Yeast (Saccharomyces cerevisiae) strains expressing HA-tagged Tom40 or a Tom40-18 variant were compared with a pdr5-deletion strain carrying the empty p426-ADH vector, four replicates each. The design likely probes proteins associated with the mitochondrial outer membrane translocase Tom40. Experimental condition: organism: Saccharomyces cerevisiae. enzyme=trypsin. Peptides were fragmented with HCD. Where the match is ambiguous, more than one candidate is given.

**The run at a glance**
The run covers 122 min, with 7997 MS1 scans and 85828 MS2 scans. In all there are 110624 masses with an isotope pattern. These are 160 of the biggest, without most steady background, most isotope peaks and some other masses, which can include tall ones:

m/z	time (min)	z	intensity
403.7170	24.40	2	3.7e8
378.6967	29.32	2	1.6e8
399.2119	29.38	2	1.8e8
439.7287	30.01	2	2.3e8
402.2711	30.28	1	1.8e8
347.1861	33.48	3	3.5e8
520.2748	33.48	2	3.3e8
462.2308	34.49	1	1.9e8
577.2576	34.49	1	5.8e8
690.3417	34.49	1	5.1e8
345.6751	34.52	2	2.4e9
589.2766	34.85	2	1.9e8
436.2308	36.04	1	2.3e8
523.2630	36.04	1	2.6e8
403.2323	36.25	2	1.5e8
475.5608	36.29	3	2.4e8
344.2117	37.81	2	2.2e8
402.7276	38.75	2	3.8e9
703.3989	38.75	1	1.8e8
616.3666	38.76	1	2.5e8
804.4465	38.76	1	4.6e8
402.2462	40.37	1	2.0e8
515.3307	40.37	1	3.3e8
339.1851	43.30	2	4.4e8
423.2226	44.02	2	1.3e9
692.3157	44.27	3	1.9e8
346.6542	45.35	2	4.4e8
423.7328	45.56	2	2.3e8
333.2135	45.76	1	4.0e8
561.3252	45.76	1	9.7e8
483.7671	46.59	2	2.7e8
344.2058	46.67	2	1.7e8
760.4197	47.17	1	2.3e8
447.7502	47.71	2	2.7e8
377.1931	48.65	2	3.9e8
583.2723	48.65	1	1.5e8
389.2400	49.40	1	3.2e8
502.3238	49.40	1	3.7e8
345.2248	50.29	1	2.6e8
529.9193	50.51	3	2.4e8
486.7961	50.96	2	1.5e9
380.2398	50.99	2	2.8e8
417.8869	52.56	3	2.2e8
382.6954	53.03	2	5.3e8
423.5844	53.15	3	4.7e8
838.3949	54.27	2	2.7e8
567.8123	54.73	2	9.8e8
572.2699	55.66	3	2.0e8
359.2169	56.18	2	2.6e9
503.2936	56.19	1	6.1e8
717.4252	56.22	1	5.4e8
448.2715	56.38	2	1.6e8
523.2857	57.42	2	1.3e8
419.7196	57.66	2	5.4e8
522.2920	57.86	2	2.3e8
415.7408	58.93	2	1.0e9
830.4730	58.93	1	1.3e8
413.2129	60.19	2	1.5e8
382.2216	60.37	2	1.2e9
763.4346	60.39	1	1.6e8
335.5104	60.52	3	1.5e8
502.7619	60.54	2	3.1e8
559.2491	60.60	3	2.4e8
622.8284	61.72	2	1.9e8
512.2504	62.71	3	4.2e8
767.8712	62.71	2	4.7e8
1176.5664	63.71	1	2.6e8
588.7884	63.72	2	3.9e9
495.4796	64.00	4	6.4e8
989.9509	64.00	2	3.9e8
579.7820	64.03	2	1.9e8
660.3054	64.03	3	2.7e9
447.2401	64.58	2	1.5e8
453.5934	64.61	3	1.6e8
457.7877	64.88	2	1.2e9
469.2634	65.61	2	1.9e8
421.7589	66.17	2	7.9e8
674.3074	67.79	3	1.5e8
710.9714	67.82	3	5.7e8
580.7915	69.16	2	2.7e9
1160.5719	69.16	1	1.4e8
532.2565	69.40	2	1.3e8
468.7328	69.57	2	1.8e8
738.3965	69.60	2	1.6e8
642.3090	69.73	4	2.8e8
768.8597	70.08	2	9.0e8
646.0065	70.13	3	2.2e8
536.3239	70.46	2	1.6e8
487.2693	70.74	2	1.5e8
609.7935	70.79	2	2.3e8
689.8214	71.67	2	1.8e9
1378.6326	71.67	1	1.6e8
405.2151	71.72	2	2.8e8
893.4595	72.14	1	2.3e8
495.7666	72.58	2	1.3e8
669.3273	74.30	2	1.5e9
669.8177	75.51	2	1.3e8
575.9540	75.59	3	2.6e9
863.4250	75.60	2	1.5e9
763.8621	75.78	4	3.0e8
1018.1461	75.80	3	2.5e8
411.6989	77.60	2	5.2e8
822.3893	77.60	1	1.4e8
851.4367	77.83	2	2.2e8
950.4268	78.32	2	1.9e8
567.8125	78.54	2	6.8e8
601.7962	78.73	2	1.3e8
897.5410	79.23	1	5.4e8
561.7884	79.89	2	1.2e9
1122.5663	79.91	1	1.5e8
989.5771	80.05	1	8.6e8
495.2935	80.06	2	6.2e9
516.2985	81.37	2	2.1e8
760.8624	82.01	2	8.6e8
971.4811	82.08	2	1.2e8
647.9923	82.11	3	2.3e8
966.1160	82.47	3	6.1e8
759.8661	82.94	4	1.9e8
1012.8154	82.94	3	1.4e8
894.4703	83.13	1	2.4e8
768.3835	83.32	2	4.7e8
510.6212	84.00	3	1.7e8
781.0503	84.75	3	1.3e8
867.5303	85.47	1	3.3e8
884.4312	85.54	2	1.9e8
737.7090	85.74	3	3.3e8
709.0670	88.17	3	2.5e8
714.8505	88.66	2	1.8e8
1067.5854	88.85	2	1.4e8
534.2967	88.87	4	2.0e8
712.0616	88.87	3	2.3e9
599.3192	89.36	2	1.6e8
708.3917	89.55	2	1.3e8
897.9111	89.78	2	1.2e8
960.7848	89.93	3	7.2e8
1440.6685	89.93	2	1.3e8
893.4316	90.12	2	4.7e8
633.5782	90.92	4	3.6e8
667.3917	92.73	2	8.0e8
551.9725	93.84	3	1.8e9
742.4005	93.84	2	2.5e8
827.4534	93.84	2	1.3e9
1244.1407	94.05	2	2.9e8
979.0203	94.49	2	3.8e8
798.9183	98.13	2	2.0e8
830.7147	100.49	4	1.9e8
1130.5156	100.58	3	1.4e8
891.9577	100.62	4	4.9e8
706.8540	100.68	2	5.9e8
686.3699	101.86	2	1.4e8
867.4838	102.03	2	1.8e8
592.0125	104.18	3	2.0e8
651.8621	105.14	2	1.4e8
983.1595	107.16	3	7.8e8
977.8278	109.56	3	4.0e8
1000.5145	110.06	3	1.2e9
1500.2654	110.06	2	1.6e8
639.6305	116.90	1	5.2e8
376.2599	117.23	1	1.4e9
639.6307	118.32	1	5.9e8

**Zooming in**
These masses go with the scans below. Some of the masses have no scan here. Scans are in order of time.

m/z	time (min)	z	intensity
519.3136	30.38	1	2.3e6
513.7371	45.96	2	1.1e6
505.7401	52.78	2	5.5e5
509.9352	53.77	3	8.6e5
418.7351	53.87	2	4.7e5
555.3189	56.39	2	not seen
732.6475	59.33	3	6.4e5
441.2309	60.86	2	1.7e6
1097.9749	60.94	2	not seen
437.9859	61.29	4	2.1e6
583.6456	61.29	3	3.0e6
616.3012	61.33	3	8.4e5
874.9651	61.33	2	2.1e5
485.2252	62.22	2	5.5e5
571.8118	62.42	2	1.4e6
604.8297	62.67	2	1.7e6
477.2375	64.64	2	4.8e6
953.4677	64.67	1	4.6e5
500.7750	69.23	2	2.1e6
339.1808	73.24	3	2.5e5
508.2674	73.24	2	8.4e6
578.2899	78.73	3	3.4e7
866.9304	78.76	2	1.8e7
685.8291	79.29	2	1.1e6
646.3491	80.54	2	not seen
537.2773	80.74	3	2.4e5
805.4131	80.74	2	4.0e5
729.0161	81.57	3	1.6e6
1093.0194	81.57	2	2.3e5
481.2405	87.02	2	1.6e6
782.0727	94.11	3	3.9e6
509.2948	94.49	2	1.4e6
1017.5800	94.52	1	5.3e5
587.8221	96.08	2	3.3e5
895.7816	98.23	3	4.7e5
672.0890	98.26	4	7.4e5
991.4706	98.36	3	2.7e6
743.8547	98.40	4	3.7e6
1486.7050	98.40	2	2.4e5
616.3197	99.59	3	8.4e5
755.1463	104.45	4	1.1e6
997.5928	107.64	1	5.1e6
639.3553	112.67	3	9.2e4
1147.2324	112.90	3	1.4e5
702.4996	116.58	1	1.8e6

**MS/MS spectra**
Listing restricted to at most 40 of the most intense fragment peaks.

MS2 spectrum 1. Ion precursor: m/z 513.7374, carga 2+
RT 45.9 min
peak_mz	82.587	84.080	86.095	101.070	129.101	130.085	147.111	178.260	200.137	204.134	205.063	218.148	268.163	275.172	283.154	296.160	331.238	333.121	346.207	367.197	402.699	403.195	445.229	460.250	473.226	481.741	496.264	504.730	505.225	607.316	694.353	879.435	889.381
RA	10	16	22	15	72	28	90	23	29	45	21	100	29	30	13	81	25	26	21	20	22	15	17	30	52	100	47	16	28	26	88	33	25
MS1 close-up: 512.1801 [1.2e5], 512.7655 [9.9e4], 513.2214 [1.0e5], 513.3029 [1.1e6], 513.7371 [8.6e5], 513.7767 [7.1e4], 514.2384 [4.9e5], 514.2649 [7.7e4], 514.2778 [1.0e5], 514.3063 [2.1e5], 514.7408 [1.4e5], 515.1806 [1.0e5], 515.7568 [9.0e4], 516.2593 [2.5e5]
Assigned peaks:
Imm-K-NH3	84.08
Imm-Q	101.07
y1-H2O+	129.10
y1-NH3+	130.09
y1+	147.11
y2+	204.13
b2+	205.06
y3+	275.17
b3+	333.12
y4+	346.21
y8-H2O++	402.70
y8-NH3++	403.20
y5+	460.25
p-H2O++	504.73
p-NH3++	505.23
y6+	607.32
y7+	694.35
y9+	879.44
Sequence: M[Oxidation]GQSFNAAGK
Probability correct: 0.99
Lower-ranked matches: none in contention

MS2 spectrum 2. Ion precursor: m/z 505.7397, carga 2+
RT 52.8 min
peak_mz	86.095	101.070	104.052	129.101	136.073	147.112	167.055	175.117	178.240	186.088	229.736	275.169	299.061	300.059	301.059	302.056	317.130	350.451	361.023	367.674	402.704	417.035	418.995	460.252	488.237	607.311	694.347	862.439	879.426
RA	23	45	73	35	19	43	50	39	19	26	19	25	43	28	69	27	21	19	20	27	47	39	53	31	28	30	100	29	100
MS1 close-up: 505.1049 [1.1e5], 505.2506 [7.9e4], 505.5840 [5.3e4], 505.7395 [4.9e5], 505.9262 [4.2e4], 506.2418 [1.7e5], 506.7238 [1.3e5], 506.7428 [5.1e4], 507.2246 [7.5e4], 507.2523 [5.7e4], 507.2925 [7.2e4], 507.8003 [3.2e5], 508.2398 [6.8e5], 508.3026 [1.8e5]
Relative to scan 1, the neutral mass is about 16.00 Da lighter. Recurring here: that scan's y1+, y3+, y5+, y6+, y7+ and y9+. Moved by the same mass: scan 1's b3+ to 317.13.
Assigned peaks:
Imm-Q	101.07
Imm-M	104.05
y1-H2O+	129.10
y1+	147.11
internal GQ	186.09
y3+	275.17
b3+	317.13
y8-H2O++	402.70
y5+	460.25
y6+	607.31
y7+	694.35
y9+	879.43
Sequence: MGQSFNAAGK
Probability correct: 0.99
Lower-ranked matches: none in contention

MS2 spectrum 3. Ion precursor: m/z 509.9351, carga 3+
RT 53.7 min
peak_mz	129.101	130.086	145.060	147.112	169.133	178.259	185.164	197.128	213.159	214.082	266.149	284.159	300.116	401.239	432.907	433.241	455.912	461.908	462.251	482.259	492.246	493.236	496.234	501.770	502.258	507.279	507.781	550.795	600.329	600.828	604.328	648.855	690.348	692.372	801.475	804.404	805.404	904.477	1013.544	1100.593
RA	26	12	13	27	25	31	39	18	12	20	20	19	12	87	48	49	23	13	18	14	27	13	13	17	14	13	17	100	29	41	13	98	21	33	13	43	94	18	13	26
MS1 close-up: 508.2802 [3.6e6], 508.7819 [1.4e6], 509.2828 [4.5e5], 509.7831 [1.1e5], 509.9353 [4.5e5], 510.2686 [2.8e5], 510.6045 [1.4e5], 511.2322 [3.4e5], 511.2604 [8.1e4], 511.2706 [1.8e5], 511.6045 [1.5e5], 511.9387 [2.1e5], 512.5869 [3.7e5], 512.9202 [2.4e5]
Assigned peaks:
y1-H2O+	129.10
y1-NH3+	130.09
b2+	145.06
y1+	147.11
internal PV-CO	169.13
internal PV	197.13
b3-H2O+	214.08
internal SPV-H2O	266.15
internal SPV	284.16
internal SPD	300.12
y6++	401.24
y11+++	432.91
y11+++ isotope	433.24
y8++	507.28
y9++	550.80
y10++	600.33
y10++ isotope	600.83
y11++	648.86
y12++	692.37
y6+	801.48
y8+	1013.54
y9+	1100.59
Sequence: GSSPVSPDKRPSWK
Probability correct: 0.99
Lower-ranked matches: none in contention

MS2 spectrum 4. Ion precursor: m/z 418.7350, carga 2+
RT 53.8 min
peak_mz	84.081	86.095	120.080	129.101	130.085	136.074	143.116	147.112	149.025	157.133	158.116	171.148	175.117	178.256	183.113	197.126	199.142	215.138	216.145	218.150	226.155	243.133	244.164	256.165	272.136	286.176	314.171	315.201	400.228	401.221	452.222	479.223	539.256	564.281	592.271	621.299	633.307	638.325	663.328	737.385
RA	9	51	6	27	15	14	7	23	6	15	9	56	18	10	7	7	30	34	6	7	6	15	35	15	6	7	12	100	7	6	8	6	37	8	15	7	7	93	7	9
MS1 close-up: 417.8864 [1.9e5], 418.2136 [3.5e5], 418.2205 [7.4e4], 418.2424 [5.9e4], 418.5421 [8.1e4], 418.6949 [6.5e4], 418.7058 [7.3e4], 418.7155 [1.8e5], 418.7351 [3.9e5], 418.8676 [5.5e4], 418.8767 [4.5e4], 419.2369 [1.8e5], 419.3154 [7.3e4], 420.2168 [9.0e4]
Assigned peaks:
Imm-Y	136.07
a2+	171.15
y1+	175.12
b2+	199.14
y2-NH3+	272.14
internal VVS	286.18
y3+	452.22
y4+	539.26
y5-NH3+	621.30
y5+	638.33
y6+	737.39
Sequence: VVVSYNR
Probability correct: 0.99
Lower-ranked matches: none in contention

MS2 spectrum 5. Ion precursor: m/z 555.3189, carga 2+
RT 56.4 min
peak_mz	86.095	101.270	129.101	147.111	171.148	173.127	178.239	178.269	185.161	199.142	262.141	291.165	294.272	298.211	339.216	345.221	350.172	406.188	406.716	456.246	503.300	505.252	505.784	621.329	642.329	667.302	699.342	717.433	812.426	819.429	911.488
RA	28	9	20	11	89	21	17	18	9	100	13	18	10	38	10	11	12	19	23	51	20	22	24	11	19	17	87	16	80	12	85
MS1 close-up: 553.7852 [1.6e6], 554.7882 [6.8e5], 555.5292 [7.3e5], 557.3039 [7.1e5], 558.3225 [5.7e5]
Assigned peaks:
Imm-L/I	86.10
y1-H2O+	129.10
y1+	147.11
a2+	171.15
b2+	199.14
y3+	291.17
b3+	298.21
y7++	350.17
y4+	406.19
y8++	406.72
y9++	456.25
y5+	505.25
y10++	505.78
y6+	642.33
y7+	699.34
y8+	812.43
y9+	911.49
Sequence: VVVIGHVDSGK
Probability correct: 0.99
Lower-ranked matches: none in contention

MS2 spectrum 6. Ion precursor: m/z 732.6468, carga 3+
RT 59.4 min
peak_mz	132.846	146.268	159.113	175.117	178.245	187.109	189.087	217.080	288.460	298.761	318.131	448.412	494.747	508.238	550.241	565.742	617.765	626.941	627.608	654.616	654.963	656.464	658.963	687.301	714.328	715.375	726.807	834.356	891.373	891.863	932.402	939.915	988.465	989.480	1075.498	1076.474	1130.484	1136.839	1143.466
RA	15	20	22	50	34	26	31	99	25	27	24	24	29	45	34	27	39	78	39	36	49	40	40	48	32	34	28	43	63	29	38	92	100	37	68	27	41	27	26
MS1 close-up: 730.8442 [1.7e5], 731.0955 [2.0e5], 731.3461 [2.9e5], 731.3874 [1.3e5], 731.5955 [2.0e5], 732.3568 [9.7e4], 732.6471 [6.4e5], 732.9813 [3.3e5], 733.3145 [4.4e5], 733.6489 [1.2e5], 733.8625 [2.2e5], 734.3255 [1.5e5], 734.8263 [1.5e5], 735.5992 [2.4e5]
Assigned peaks:
y1+	175.12
a2+	189.09
b2+	217.08
b3+	318.13
y8++	508.24
y4+	550.24
y16+++	626.94
y5+	687.30
y14++	834.36
y15++	891.37
y16++	939.92
y9+	1130.48
Sequence: SETPNSEFSSN[+0.9840]SLQHC[+71.0371]NSR
Probability correct: 0.85
Lower-ranked matches: none in contention

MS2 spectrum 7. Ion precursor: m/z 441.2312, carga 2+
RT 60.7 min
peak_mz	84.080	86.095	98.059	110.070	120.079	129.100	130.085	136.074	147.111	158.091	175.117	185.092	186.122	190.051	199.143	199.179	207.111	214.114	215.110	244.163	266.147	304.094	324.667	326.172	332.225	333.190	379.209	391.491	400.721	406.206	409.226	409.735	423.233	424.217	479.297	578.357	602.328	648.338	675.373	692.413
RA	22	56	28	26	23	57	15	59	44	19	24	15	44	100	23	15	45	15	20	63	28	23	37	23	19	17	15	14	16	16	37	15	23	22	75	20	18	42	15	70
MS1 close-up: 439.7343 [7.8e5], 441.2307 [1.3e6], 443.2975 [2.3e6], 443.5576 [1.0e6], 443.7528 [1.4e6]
Assigned peaks:
Imm-K-NH3	84.08
Imm-F	120.08
y1-H2O+	129.10
y1-NH3+	130.09
y1+	147.11
b1+	190.05
b2+	304.09
y3+	332.23
internal FGK	333.19
p-CH4SO++	409.23
y4+	479.30
y5+	578.36
y6-NH3+	675.37
y6+	692.41
Sequence: [Acetyl]-M[Oxidation]NVFGKK
Probability correct: 0.99
Lower-ranked matches: none in contention

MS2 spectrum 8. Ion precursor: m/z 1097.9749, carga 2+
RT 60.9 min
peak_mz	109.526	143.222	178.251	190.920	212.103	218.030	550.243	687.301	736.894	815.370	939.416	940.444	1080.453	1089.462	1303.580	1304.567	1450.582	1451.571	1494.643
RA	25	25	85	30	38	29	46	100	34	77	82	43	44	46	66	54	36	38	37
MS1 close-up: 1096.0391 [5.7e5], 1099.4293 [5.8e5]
Relative to scan 6, this peptide measures about 0.98 Da lighter. Recurring here: that scan's y4+ and y5+. Shifted by that mass, divided by the ion's charge: scan 6's y16++ to 939.42.
Assigned peaks:
internal PN	212.10
y4+	550.24
y5+	687.30
y6+	815.37
y16++	939.42
p-NH3++	1089.46
y11+	1303.58
Sequence: SETPNSEFSSNSLQHC[+71.0371]NSR
Probability correct: 0.90
Lower-ranked matches: none in contention

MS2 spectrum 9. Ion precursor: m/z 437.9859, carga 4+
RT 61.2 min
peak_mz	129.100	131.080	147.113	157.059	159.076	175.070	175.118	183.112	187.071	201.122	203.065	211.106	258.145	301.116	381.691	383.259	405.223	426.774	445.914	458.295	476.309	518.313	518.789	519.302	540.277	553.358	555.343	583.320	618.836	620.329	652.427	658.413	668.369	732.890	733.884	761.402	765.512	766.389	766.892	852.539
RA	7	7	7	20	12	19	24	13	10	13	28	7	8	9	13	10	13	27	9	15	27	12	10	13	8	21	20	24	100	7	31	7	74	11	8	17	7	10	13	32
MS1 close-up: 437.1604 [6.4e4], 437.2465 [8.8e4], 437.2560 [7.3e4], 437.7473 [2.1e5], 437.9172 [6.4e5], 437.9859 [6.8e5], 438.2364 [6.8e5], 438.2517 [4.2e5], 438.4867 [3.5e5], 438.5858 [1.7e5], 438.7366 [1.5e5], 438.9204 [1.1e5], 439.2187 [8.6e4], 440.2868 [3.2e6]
Assigned peaks:
internal GE-CO	159.08
y1+	175.12
internal GE	187.07
b2-NH3+	211.11
internal NGE	301.12
y3+	405.22
y11+++	445.91
y4+	518.31
y8++	518.79
y9++	583.32
y10++	618.84
y11++	668.37
y12++	732.89
y13++	761.40
Sequence: LNGEVAERPQHLVMR
Probability correct: 0.99
Lower-ranked matches: none in contention
Looks chimeric with: SDSAVSIVHLKR (3+), giving b2+ 203.07, y4+ 553.36, y5+ 652.43, y6+ 765.51, y7+ 852.54

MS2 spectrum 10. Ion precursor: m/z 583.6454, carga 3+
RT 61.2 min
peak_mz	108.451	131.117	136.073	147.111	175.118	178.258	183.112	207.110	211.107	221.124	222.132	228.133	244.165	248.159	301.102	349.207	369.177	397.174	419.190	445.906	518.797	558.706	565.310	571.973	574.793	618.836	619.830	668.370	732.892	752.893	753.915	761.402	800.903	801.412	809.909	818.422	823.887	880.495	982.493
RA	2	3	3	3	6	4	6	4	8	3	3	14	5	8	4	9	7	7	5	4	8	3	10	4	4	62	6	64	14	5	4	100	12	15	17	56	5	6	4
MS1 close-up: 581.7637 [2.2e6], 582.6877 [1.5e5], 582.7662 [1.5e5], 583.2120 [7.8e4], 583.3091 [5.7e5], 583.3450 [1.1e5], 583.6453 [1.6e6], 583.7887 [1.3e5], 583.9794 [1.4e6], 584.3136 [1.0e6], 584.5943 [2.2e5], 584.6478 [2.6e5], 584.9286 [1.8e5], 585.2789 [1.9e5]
Same neutral mass as scan 9, at another charge and at about the same time. The peaks in common include scan 9's y1+, y8++, y10++, y11++, y12++ and y13++.
Assigned peaks:
y1+	175.12
b2-NH3+	211.11
b2+	228.13
b4-NH3+	397.17
y8++	518.80
y10++	618.84
y11++	668.37
y12++	732.89
y13-NH3++	752.89
y13++	761.40
y14-NH3++	809.91
y14++	818.42
y7+	880.50
Sequence: LNGEVAERPQHLVMR
Probability correct: 0.99
Lower-ranked matches: none in contention

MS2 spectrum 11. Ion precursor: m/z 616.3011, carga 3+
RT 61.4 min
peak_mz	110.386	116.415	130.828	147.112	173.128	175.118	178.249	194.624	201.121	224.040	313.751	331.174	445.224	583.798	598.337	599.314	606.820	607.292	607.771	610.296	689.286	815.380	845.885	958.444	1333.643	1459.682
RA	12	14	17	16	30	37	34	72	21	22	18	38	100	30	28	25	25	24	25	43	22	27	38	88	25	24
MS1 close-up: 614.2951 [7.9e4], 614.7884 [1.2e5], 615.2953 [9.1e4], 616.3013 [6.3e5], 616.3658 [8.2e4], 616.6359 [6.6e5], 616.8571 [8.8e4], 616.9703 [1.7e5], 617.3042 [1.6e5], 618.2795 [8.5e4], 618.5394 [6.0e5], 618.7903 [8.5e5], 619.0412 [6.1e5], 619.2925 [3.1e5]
Assigned peaks:
a2+	173.13
y1+	175.12
y3++	194.62
b2+	201.12
y6++	331.17
y8++	445.22
p-H2O+++	610.30
y12++	689.29
y14-NH3++	815.38
b8+	958.44
b13+	1459.68
Sequence: SLLRDEEDVEGTDGRR
Probability correct: 0.90
Lower-ranked matches: none in contention

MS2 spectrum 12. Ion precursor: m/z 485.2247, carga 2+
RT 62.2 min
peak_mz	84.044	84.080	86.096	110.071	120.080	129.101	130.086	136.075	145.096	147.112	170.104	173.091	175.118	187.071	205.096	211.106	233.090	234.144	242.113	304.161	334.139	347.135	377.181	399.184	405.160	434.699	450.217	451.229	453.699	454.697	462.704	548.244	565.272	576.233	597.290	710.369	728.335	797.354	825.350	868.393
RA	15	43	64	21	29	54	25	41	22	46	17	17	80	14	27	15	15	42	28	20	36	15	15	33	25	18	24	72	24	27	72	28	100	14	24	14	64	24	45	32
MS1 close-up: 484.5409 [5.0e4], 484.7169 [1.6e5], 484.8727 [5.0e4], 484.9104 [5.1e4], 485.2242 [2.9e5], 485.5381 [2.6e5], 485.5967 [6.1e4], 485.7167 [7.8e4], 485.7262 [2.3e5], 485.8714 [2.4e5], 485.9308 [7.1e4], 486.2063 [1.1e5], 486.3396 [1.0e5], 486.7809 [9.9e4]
Assigned peaks:
Imm-E-H2O	84.04
Imm-F	120.08
Imm-Y	136.08
a2+	145.10
b2+	173.09
y1+	175.12
internal S[Dehydrated]Y-CO	205.10
internal S[Dehydrated]Y	233.09
b3+	242.11
y2+	304.16
internal S[Dehydrated]YN	347.14
y6++	399.18
y7++	434.70
y3+	451.23
y4-NH3+	548.24
y4+	565.27
y5+	728.34
y6+	797.35
y7+	868.39
Sequence: TAS[Dehydrated]YNFER
Probability correct: 0.90
Lower-ranked matches: none in contention

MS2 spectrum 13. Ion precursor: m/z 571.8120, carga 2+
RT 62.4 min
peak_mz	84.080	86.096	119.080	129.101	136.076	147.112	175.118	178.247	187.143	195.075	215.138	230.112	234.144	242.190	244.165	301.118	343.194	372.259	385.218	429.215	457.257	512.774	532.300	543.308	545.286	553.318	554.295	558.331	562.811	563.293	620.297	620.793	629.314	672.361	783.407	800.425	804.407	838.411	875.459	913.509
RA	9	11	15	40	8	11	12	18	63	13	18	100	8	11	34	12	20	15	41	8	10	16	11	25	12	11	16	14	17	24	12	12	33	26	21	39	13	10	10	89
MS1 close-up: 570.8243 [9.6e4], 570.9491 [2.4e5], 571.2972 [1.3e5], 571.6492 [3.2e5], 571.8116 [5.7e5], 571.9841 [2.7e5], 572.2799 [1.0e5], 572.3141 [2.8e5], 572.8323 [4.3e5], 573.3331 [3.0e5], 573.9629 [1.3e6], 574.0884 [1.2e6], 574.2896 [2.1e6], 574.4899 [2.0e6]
Assigned peaks:
Imm-K-NH3	84.08
Imm-L/I	86.10
y1-H2O+	129.10
y1+	147.11
b2+	230.11
y2+	244.17
b3+	343.19
y3+	372.26
y8++	457.26
y9-NH3++	512.77
y5+	558.33
p-H2O++	562.81
p-NH3++	563.29
y6+	672.36
y7-NH3+	783.41
y7+	800.43
y8+	913.51
Sequence: TQLQNGEKPK
Probability correct: 0.99
Lower-ranked matches: none in contention

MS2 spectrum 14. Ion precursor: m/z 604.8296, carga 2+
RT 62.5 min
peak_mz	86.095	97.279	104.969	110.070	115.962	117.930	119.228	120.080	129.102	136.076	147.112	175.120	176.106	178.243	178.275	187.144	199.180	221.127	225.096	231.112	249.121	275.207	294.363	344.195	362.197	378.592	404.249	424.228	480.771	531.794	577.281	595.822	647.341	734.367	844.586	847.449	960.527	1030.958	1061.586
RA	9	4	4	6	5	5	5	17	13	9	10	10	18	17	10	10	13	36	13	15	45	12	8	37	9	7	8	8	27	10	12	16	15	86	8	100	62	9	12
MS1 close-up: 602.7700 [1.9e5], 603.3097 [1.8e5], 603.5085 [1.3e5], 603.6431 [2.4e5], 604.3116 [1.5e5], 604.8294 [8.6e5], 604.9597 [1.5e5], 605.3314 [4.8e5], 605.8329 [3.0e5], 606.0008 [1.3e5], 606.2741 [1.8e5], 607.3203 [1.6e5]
Assigned peaks:
Imm-L/I	86.10
Imm-F	120.08
y1-H2O+	129.10
y1+	147.11
a2+	221.13
b2-H2O+	231.11
b2+	249.12
y2+	275.21
b3-H2O+	344.20
y3+	404.25
y7++	424.23
y8++	480.77
p-H2O++	595.82
y5+	647.34
y6+	734.37
y7+	847.45
y8+	960.53
y9+	1061.59
Sequence: FTIISNEEKK
Probability correct: 0.99
Lower-ranked matches: none in contention

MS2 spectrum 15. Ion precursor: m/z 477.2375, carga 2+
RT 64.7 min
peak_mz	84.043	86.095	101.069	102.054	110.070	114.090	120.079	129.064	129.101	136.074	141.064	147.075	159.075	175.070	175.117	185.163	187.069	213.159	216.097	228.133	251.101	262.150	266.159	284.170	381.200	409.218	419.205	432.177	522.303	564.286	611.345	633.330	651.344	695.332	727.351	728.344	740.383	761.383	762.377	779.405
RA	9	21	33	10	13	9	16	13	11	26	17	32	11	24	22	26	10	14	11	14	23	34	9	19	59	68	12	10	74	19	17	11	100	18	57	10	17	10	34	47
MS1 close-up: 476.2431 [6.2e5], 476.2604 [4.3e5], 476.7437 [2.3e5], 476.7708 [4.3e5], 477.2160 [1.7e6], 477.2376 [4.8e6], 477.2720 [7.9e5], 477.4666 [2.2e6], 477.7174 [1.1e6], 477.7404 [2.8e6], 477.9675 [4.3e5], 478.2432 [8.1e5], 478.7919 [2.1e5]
Assigned peaks:
Imm-E-H2O	84.04
Imm-L/I	86.10
Imm-Q	101.07
Imm-E	102.05
Imm-F	120.08
a2+	147.08
b2+	175.07
y1+	175.12
internal SQ	216.10
y2+	262.15
y6-H2O++	381.20
y3+	409.22
b4+	432.18
y4+	522.30
y5-H2O+	633.33
y5+	651.34
y6-H2O+	761.38
y6-NH3+	762.38
y6+	779.41
Sequence: SSQELFSR
Probability correct: 0.99
Lower-ranked matches: none in contention

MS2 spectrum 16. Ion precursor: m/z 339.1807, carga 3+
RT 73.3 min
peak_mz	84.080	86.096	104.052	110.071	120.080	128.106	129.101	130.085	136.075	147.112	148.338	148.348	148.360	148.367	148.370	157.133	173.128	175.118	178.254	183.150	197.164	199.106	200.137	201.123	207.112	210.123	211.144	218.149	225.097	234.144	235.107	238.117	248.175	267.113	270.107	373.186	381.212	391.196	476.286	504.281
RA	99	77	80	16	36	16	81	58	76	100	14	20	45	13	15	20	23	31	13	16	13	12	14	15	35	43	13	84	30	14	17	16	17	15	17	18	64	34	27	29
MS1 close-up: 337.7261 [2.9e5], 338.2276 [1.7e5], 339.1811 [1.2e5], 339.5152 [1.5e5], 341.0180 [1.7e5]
Assigned peaks:
Imm-K-NH3	84.08
Imm-L/I	86.10
Imm-M	104.05
Imm-F	120.08
y1-H2O+	129.10
y1-NH3+	130.09
Imm-Y	136.08
y1+	147.11
y2-H2O+	200.14
y2-NH3+	201.12
internal YA-CO	207.11
y2+	218.15
internal YA	235.11
a2+	248.18
b3-H2O+	373.19
y3+	381.21
b3+	391.20
a4+	476.29
b4+	504.28
Sequence: KFDLMYAK
Probability correct: 0.98
Lower-ranked matches: none in contention

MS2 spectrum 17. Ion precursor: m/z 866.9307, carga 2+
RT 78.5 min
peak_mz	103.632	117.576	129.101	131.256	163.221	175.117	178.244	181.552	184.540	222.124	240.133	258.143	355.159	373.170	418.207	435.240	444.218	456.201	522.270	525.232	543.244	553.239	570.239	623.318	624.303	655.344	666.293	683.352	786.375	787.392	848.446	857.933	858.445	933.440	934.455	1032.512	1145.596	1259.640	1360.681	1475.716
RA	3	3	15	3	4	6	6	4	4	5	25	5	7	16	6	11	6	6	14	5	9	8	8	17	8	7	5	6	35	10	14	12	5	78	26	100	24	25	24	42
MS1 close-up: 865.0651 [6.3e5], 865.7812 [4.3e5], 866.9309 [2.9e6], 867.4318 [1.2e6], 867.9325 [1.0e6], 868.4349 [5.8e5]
Assigned peaks:
y1+	175.12
b2-H2O+	240.13
b2+	258.14
b3-H2O+	355.16
b3+	373.17
y3-NH3+	418.21
y3+	435.24
b4-H2O+	456.20
y4+	522.27
y5+	623.32
y6+	786.38
p-H2O++	857.93
y7+	933.44
y8+	1032.51
y9+	1145.60
y10+	1259.64
y11+	1360.68
y12+	1475.72
Sequence: EKDTNIVFYTSPYR
Probability correct: 0.99
Lower-ranked matches: none in contention

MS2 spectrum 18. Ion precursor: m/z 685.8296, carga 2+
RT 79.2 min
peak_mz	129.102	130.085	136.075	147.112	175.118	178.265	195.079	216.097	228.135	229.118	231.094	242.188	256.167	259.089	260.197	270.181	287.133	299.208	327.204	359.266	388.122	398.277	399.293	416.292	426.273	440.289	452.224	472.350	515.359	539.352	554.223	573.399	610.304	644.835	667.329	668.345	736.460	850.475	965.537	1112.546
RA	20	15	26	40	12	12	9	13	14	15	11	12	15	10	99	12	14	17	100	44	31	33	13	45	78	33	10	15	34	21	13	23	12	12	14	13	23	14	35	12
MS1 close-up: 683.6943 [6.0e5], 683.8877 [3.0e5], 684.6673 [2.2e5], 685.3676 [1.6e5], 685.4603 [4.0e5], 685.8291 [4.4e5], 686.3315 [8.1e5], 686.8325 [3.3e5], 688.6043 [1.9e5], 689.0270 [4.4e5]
Assigned peaks:
y1-H2O+	129.10
y1-NH3+	130.09
Imm-Y	136.08
y1+	147.11
a2+	231.09
y2-H2O+	242.19
b2+	259.09
y2+	260.20
y3+	359.27
b3-H2O+	388.12
y4+	472.35
y5+	573.40
y6+	736.46
y8+	965.54
y9+	1112.55
Sequence: EEM[Oxidation]DNYTLVLK
Probability correct: 0.99
Lower-ranked matches: none in contention

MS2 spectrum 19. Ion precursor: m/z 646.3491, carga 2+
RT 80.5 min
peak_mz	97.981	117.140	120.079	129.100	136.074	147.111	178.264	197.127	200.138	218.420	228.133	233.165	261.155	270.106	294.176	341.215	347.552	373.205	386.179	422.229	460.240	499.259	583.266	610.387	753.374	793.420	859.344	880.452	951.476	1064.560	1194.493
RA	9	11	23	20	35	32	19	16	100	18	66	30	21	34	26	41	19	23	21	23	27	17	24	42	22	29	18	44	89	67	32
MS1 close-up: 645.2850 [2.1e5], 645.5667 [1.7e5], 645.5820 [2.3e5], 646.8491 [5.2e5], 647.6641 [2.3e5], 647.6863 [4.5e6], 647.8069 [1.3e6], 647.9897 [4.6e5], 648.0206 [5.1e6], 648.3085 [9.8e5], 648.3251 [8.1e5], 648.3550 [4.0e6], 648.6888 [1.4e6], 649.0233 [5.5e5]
Assigned peaks:
y1-H2O+	129.10
Imm-Y	136.07
y1+	147.11
a2+	200.14
b2+	228.13
b3+	341.22
y3+	373.21
y4+	460.24
y7+	793.42
y8+	880.45
y9+	951.48
y10+	1064.56
Sequence: NLIASGYLSPEK
Probability correct: 0.99
Lower-ranked matches: none in contention

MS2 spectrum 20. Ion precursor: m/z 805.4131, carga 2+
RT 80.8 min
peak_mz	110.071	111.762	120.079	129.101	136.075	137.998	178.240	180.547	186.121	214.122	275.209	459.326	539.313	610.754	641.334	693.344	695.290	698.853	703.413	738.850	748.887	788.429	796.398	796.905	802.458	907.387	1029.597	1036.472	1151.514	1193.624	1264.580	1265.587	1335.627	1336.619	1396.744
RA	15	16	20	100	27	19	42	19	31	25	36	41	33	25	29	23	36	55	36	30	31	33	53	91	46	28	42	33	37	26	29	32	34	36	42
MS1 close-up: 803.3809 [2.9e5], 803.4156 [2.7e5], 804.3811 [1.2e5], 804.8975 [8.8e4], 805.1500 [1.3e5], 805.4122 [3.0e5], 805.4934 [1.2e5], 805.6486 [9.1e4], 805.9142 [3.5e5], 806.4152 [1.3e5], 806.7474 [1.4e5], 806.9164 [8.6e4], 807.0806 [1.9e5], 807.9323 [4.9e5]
Assigned peaks:
Imm-H	110.07
a2+	186.12
b2+	214.12
y2+	275.21
y4+	459.33
y11++	641.33
y12++	698.85
p-H2O++	796.40
p-NH3++	796.91
y7+	802.46
y9+	1029.60
b9+	1036.47
b10+	1151.51
b11+	1264.58
b11+ isotope	1265.59
b12+	1335.63
b12+ isotope	1336.62
Sequence: NVDDHNLVEDLAKK
Probability correct: 0.99
Lower-ranked matches: none in contention

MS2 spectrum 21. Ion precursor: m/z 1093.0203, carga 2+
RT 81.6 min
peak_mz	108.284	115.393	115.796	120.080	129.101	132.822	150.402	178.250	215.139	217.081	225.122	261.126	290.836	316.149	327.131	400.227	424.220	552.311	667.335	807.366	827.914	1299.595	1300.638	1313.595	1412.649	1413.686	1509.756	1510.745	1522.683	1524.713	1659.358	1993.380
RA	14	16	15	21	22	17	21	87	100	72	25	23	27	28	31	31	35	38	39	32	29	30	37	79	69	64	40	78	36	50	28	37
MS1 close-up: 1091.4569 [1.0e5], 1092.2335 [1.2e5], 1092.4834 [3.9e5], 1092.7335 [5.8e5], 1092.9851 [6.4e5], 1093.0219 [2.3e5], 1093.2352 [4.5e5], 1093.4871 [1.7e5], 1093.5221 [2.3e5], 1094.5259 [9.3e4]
Assigned peaks:
y1-H2O+	129.10
b2+	217.08
internal IDS	316.15
y3+	424.22
y4+	552.31
y5+	667.34
y10+	1313.60
y11+	1412.65
Sequence: SEIDSLQVC[+71.0371]EETIDKNYK
Probability correct: 0.90
Lower-ranked matches: none in contention

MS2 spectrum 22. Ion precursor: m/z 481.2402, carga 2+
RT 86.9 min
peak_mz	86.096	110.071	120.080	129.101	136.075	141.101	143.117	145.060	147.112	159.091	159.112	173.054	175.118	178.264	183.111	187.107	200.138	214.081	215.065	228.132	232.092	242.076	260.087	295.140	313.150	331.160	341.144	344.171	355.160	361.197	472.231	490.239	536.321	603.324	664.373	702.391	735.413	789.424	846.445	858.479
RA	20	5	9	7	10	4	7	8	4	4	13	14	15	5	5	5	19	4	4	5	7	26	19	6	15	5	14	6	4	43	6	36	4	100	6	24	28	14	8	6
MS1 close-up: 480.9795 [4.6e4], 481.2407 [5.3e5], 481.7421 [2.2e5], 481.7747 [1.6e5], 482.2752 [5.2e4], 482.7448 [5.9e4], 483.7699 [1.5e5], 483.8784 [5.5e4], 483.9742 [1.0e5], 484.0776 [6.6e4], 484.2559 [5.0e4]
Assigned peaks:
Imm-L/I	86.10
a2+	145.06
Imm-W	159.09
internal SV-CO	159.11
b2+	173.05
y1+	175.12
internal SV	187.11
a3+	232.09
b3-H2O+	242.08
b3+	260.09
b4-H2O+	341.14
y2-NH3+	344.17
y2+	361.20
y3-H2O+	472.23
y3+	490.24
y4+	603.32
y5+	702.39
y6+	789.42
y7+	846.45
Sequence: N[Deamidated]GSVLEWR
Probability correct: 0.99
Lower-ranked matches: none in contention

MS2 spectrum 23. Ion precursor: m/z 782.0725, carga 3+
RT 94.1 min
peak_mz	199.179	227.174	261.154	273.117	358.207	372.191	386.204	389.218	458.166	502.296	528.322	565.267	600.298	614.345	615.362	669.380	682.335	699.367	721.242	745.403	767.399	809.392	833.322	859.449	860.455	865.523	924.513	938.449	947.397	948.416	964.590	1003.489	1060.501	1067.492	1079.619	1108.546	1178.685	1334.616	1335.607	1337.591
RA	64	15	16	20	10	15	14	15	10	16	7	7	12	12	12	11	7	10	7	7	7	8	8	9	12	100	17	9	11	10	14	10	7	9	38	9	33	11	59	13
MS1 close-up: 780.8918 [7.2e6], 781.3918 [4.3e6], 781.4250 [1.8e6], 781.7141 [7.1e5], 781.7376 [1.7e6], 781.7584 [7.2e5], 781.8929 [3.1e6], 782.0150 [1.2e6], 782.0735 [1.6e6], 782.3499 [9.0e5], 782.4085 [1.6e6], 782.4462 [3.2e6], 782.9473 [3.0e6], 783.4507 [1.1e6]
Assigned peaks: none made
Sequence: unassigned

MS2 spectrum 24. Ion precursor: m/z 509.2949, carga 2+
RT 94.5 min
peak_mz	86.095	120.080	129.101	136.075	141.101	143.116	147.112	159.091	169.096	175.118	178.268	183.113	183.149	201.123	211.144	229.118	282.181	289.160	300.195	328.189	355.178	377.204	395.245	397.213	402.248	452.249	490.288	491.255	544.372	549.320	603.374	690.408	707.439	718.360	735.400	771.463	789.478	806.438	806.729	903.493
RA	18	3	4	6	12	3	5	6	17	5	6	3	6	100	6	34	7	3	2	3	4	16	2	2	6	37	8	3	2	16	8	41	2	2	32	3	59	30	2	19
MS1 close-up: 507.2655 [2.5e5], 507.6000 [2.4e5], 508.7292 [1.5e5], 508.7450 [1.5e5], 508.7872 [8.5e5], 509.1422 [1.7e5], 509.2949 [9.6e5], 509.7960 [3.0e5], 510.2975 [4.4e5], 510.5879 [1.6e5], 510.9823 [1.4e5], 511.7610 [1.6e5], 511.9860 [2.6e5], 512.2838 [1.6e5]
Assigned peaks:
Imm-L/I	86.10
y1-H2O+	129.10
y1+	147.11
a2+	201.12
b2+	229.12
a3+	300.20
b3+	328.19
y3+	377.20
y7++	395.25
b4-H2O+	397.21
y4+	490.29
y5+	603.37
y6+	690.41
y7-H2O+	771.46
y7+	789.48
Sequence: DIVSLITEK
Probability correct: 0.99
Lower-ranked matches: none in contention

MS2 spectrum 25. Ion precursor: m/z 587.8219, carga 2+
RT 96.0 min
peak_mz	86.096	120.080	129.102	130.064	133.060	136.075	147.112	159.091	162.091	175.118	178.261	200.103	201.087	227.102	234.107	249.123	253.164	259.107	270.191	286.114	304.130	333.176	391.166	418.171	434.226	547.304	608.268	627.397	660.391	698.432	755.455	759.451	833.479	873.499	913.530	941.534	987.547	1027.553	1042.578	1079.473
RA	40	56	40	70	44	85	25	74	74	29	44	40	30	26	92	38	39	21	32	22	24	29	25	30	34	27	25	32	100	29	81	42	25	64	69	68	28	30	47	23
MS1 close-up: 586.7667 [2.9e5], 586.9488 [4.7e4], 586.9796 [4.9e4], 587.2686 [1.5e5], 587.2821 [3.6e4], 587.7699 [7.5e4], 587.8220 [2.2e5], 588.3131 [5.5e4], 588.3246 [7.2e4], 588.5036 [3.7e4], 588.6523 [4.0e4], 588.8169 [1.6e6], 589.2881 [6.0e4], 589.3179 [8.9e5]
Assigned peaks:
Imm-L/I	86.10
Imm-F	120.08
y1+	133.06
Imm-W	159.09
y2+	234.11
b2-NH3+	253.16
b2+	270.19
b5+	627.40
b6+	698.43
b7+	755.46
b8+	941.53
b9+	1042.58
Sequence: IRPFLAGWTN
Probability correct: 0.99
Lower-ranked matches: none in contention

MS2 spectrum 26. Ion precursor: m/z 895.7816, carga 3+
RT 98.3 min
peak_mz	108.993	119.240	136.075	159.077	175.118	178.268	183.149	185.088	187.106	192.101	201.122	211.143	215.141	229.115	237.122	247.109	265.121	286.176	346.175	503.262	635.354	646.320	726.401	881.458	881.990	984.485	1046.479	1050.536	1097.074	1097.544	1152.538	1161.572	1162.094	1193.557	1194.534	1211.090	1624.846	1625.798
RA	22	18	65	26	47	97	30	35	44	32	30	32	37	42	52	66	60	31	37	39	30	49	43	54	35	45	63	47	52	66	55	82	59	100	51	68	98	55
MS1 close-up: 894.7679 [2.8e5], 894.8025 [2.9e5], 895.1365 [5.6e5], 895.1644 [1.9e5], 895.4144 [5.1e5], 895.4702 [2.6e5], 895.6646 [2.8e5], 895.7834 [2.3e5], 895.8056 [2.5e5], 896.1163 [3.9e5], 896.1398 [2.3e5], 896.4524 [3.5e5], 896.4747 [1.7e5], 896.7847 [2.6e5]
Assigned peaks:
Imm-Y	136.08
y1+	175.12
a2+	237.12
b2-H2O+	247.11
b2+	265.12
b3-H2O+	346.18
y6+	726.40
y15++	881.46
y8+	984.49
y19++	1097.07
y20++	1161.57
y14+	1624.85
Sequence: YTVEGVQFHPESILTEEGHLMIR
Probability correct: 0.90
Lower-ranked matches: none in contention

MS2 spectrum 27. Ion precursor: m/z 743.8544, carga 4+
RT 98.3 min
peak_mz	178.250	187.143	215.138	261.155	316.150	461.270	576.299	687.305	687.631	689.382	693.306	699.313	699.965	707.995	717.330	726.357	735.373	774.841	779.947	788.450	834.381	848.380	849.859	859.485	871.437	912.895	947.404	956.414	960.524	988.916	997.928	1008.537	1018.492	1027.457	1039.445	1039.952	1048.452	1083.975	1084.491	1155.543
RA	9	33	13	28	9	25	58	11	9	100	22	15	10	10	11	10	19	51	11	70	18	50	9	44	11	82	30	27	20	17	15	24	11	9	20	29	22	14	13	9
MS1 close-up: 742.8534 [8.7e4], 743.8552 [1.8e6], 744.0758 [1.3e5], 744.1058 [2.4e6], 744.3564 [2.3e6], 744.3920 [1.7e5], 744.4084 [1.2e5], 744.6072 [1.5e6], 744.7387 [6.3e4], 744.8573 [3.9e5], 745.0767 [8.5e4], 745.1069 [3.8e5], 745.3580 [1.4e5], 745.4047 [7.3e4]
Assigned peaks:
a2+	187.14
b2+	215.14
y2+	261.16
internal LDS	316.15
y4+	461.27
y5+	576.30
y6+	689.38
b11++	717.33
b12++	774.84
y7+	788.45
b13++	848.38
y8+	859.49
b7+	871.44
b14++	912.90
b15-H2O++	947.40
b15++	956.41
y9+	960.52
b16-H2O++	997.93
b8+	1018.49
b17-H2O++	1048.45
b18-H2O++	1083.98
b9+	1155.54
Sequence: TLYHNLEFHYDDFESTTAVLDSINK
Probability correct: 0.99
Lower-ranked matches: none in contention

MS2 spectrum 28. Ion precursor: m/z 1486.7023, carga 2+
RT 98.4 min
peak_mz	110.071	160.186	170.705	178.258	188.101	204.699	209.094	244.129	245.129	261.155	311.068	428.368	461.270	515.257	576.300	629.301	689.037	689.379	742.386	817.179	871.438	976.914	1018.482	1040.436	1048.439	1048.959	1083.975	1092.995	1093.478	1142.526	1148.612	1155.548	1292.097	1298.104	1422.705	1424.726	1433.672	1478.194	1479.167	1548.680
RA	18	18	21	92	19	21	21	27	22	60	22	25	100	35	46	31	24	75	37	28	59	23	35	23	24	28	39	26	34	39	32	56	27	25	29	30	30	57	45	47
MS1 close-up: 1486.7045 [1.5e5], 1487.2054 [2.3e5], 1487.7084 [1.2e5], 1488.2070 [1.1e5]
Same neutral mass as scan 27, at another charge and at about the same time. The peaks in common include scan 27's b7+, b8+, b9+, y2+, y4+, y5+ and y6+.
Assigned peaks:
Imm-H	110.07
y2-NH3+	244.13
y2+	261.16
y4+	461.27
b4+	515.26
y5+	576.30
b5+	629.30
y6+	689.38
b6+	742.39
b7+	871.44
b8+	1018.48
b17-H2O++	1048.44
b17-NH3++	1048.96
b18-H2O++	1083.98
b18++	1093.00
b19++	1142.53
y11+	1148.61
b9+	1155.55
y22++	1298.10
y13+	1424.73
b11+	1433.67
p-NH3++	1478.19
b12+	1548.68
Sequence: TLYHNLEFHYDDFESTTAVLDSINK
Probability correct: 0.99
Lower-ranked matches: none in contention

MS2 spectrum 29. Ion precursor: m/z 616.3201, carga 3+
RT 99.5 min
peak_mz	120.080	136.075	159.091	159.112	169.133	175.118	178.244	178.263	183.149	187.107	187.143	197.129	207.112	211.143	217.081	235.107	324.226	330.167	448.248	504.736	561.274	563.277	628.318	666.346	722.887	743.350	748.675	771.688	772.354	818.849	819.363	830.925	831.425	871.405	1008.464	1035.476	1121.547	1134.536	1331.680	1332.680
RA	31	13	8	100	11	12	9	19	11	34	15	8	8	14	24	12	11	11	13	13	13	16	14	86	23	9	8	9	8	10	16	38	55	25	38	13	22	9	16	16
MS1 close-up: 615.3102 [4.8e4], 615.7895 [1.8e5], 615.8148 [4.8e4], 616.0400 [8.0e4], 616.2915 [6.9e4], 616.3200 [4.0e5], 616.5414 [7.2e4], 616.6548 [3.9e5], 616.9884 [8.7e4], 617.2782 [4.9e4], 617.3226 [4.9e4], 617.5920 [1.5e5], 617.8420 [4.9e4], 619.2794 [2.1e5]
Assigned peaks:
Imm-W	159.09
a2+	159.11
y1+	175.12
internal LP-CO	183.15
b2+	187.11
internal LP	211.14
internal SE	217.08
internal LPI	324.23
internal SEL	330.17
y8++	504.74
y9++	561.27
y5+	628.32
y11++	666.35
y12++	722.89
y6+	743.35
y14++	830.93
y14++ isotope	831.43
y7+	871.41
y8+	1008.46
y9+	1121.55
y11+	1331.68
y11+ isotope	1332.68
Sequence: SVSELPILHQDWLN[Ammonia-loss]GR
Probability correct: 0.70
Lower-ranked matches: none in contention

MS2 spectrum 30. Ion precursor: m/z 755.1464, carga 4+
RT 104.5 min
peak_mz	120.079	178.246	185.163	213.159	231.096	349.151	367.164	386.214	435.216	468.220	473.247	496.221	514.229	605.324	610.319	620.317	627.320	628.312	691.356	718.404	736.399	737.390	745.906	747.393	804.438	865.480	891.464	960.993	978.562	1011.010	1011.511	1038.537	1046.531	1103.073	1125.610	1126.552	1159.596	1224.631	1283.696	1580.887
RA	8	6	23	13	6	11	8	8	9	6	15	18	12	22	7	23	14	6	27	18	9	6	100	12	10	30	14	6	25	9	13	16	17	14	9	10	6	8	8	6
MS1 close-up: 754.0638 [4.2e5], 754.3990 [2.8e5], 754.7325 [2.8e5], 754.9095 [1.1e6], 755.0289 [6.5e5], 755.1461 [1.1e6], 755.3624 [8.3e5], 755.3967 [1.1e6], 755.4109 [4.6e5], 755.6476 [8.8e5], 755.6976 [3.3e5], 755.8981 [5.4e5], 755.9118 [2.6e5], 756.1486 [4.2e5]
Assigned peaks:
Imm-F	120.08
a2+	185.16
b2+	213.16
y5+	610.32
y17++	1011.01
y17++ isotope	1011.51
y18++	1046.53
y19++	1103.07
Sequence: VLTEQEILATSDHPFIVTLYHSFQTK
Probability correct: 0.90
Lower-ranked matches: none in contention

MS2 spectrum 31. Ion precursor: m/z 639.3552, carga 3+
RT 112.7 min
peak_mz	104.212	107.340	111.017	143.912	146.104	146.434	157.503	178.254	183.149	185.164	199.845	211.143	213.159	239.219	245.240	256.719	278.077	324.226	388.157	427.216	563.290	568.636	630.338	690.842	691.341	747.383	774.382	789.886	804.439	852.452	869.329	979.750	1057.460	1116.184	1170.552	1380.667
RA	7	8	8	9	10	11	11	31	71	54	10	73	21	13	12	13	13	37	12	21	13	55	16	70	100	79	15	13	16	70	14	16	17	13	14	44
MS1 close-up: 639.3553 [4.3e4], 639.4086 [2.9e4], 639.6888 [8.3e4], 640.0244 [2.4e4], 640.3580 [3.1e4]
Assigned peaks:
a2+	185.16
b2+	213.16
internal LPI	324.23
y15+++	568.64
y12++	690.84
y12++ isotope	691.34
y13++	747.38
y15++	852.45
y9+	1057.46
y10+	1170.55
y12+	1380.67
Sequence: VLPILPLIDDLASWNSK, carrying a sodium ion in place of a proton (+21.982 Da) at an undetermined site
Probability correct: 0.40
Lower-ranked matches: none in contention

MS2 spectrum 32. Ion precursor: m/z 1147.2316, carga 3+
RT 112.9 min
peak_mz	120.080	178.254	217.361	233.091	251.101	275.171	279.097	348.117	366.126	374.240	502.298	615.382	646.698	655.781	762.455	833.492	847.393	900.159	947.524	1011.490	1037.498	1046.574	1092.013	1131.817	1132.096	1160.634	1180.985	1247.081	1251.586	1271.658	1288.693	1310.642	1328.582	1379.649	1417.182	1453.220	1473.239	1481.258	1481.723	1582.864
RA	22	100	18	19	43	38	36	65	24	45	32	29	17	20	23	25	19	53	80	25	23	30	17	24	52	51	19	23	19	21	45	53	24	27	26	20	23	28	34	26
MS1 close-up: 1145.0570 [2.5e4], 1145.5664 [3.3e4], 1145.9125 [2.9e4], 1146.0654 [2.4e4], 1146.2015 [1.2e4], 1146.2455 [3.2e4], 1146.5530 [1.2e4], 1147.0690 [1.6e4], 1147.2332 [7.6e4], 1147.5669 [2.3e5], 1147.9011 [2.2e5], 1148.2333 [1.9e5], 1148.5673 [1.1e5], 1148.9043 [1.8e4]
Assigned peaks:
Imm-F	120.08
a2+	251.10
y3+	275.17
b2+	279.10
b3-H2O+	348.12
b3+	366.13
y4+	374.24
y5+	502.30
y6+	615.38
y7+	762.46
y8+	833.49
y9+	947.52
y11+	1160.63
y12-NH3+	1271.66
y12+	1288.69
b12+	1328.58
y25++	1417.18
y27++	1481.26
y14+	1582.86
Sequence: DYSLGATLNNEQITTVDFFQNVNAFLQVGAK with a sodium ion in place of a proton (+21.982 Da) (unlocalised)
Probability correct: 0.90
Lower-ranked matches: none in contention

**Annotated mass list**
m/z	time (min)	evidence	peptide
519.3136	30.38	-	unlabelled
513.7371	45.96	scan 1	M[Oxidation]GQSFNAAGK
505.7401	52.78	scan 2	MGQSFNAAGK
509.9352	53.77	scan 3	GSSPVSPDKRPSWK
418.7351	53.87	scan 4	VVVSYNR
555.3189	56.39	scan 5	VVVIGHVDSGK
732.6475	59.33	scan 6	SETPNSEFSSN[+0.9840]SLQHC[+71.0371]NSR
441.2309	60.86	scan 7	[Acetyl]-M[Oxidation]NVFGKK
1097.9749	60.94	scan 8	SETPNSEFSSNSLQHC[+71.0371]NSR
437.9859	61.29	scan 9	LNGEVAERPQHLVMR
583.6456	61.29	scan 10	LNGEVAERPQHLVMR
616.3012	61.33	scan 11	SLLRDEEDVEGTDGRR
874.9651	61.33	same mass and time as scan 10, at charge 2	LNGEVAERPQHLVMR
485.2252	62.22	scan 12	TAS[Dehydrated]YNFER
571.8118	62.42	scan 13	TQLQNGEKPK
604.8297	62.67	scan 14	FTIISNEEKK
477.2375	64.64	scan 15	SSQELFSR
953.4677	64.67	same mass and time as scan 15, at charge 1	SSQELFSR
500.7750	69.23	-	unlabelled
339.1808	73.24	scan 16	KFDLMYAK
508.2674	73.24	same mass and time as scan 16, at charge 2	KFDLMYAK
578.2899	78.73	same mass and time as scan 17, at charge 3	EKDTNIVFYTSPYR
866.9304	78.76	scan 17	EKDTNIVFYTSPYR
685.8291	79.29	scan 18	EEM[Oxidation]DNYTLVLK
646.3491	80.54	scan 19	NLIASGYLSPEK
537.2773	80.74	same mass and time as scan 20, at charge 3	NVDDHNLVEDLAKK
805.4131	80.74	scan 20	NVDDHNLVEDLAKK
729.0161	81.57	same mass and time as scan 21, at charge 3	SEIDSLQVC[+71.0371]EETIDKNYK
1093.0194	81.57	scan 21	SEIDSLQVC[+71.0371]EETIDKNYK
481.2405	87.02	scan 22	N[Deamidated]GSVLEWR
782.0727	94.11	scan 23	unlabelled
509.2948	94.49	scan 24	DIVSLITEK
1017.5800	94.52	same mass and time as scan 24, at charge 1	DIVSLITEK
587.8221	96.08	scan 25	IRPFLAGWTN
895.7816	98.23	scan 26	YTVEGVQFHPESILTEEGHLMIR
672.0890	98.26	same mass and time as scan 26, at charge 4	YTVEGVQFHPESILTEEGHLMIR
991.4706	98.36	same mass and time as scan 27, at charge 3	TLYHNLEFHYDDFESTTAVLDSINK
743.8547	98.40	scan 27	TLYHNLEFHYDDFESTTAVLDSINK
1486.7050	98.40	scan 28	TLYHNLEFHYDDFESTTAVLDSINK
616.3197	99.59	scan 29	SVSELPILHQDWLN[Ammonia-loss]GR (uncertain)
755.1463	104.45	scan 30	VLTEQEILATSDHPFIVTLYHSFQTK
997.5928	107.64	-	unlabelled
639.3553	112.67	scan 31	VLPILPLIDDLASWNSK with a sodium ion in place of a proton (+21.982 Da); the site is not settled (only a guess)
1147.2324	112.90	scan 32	DYSLGATLNNEQITTVDFFQNVNAFLQVGAK plus a sodium ion in place of a proton (+21.982 Da), site not determined
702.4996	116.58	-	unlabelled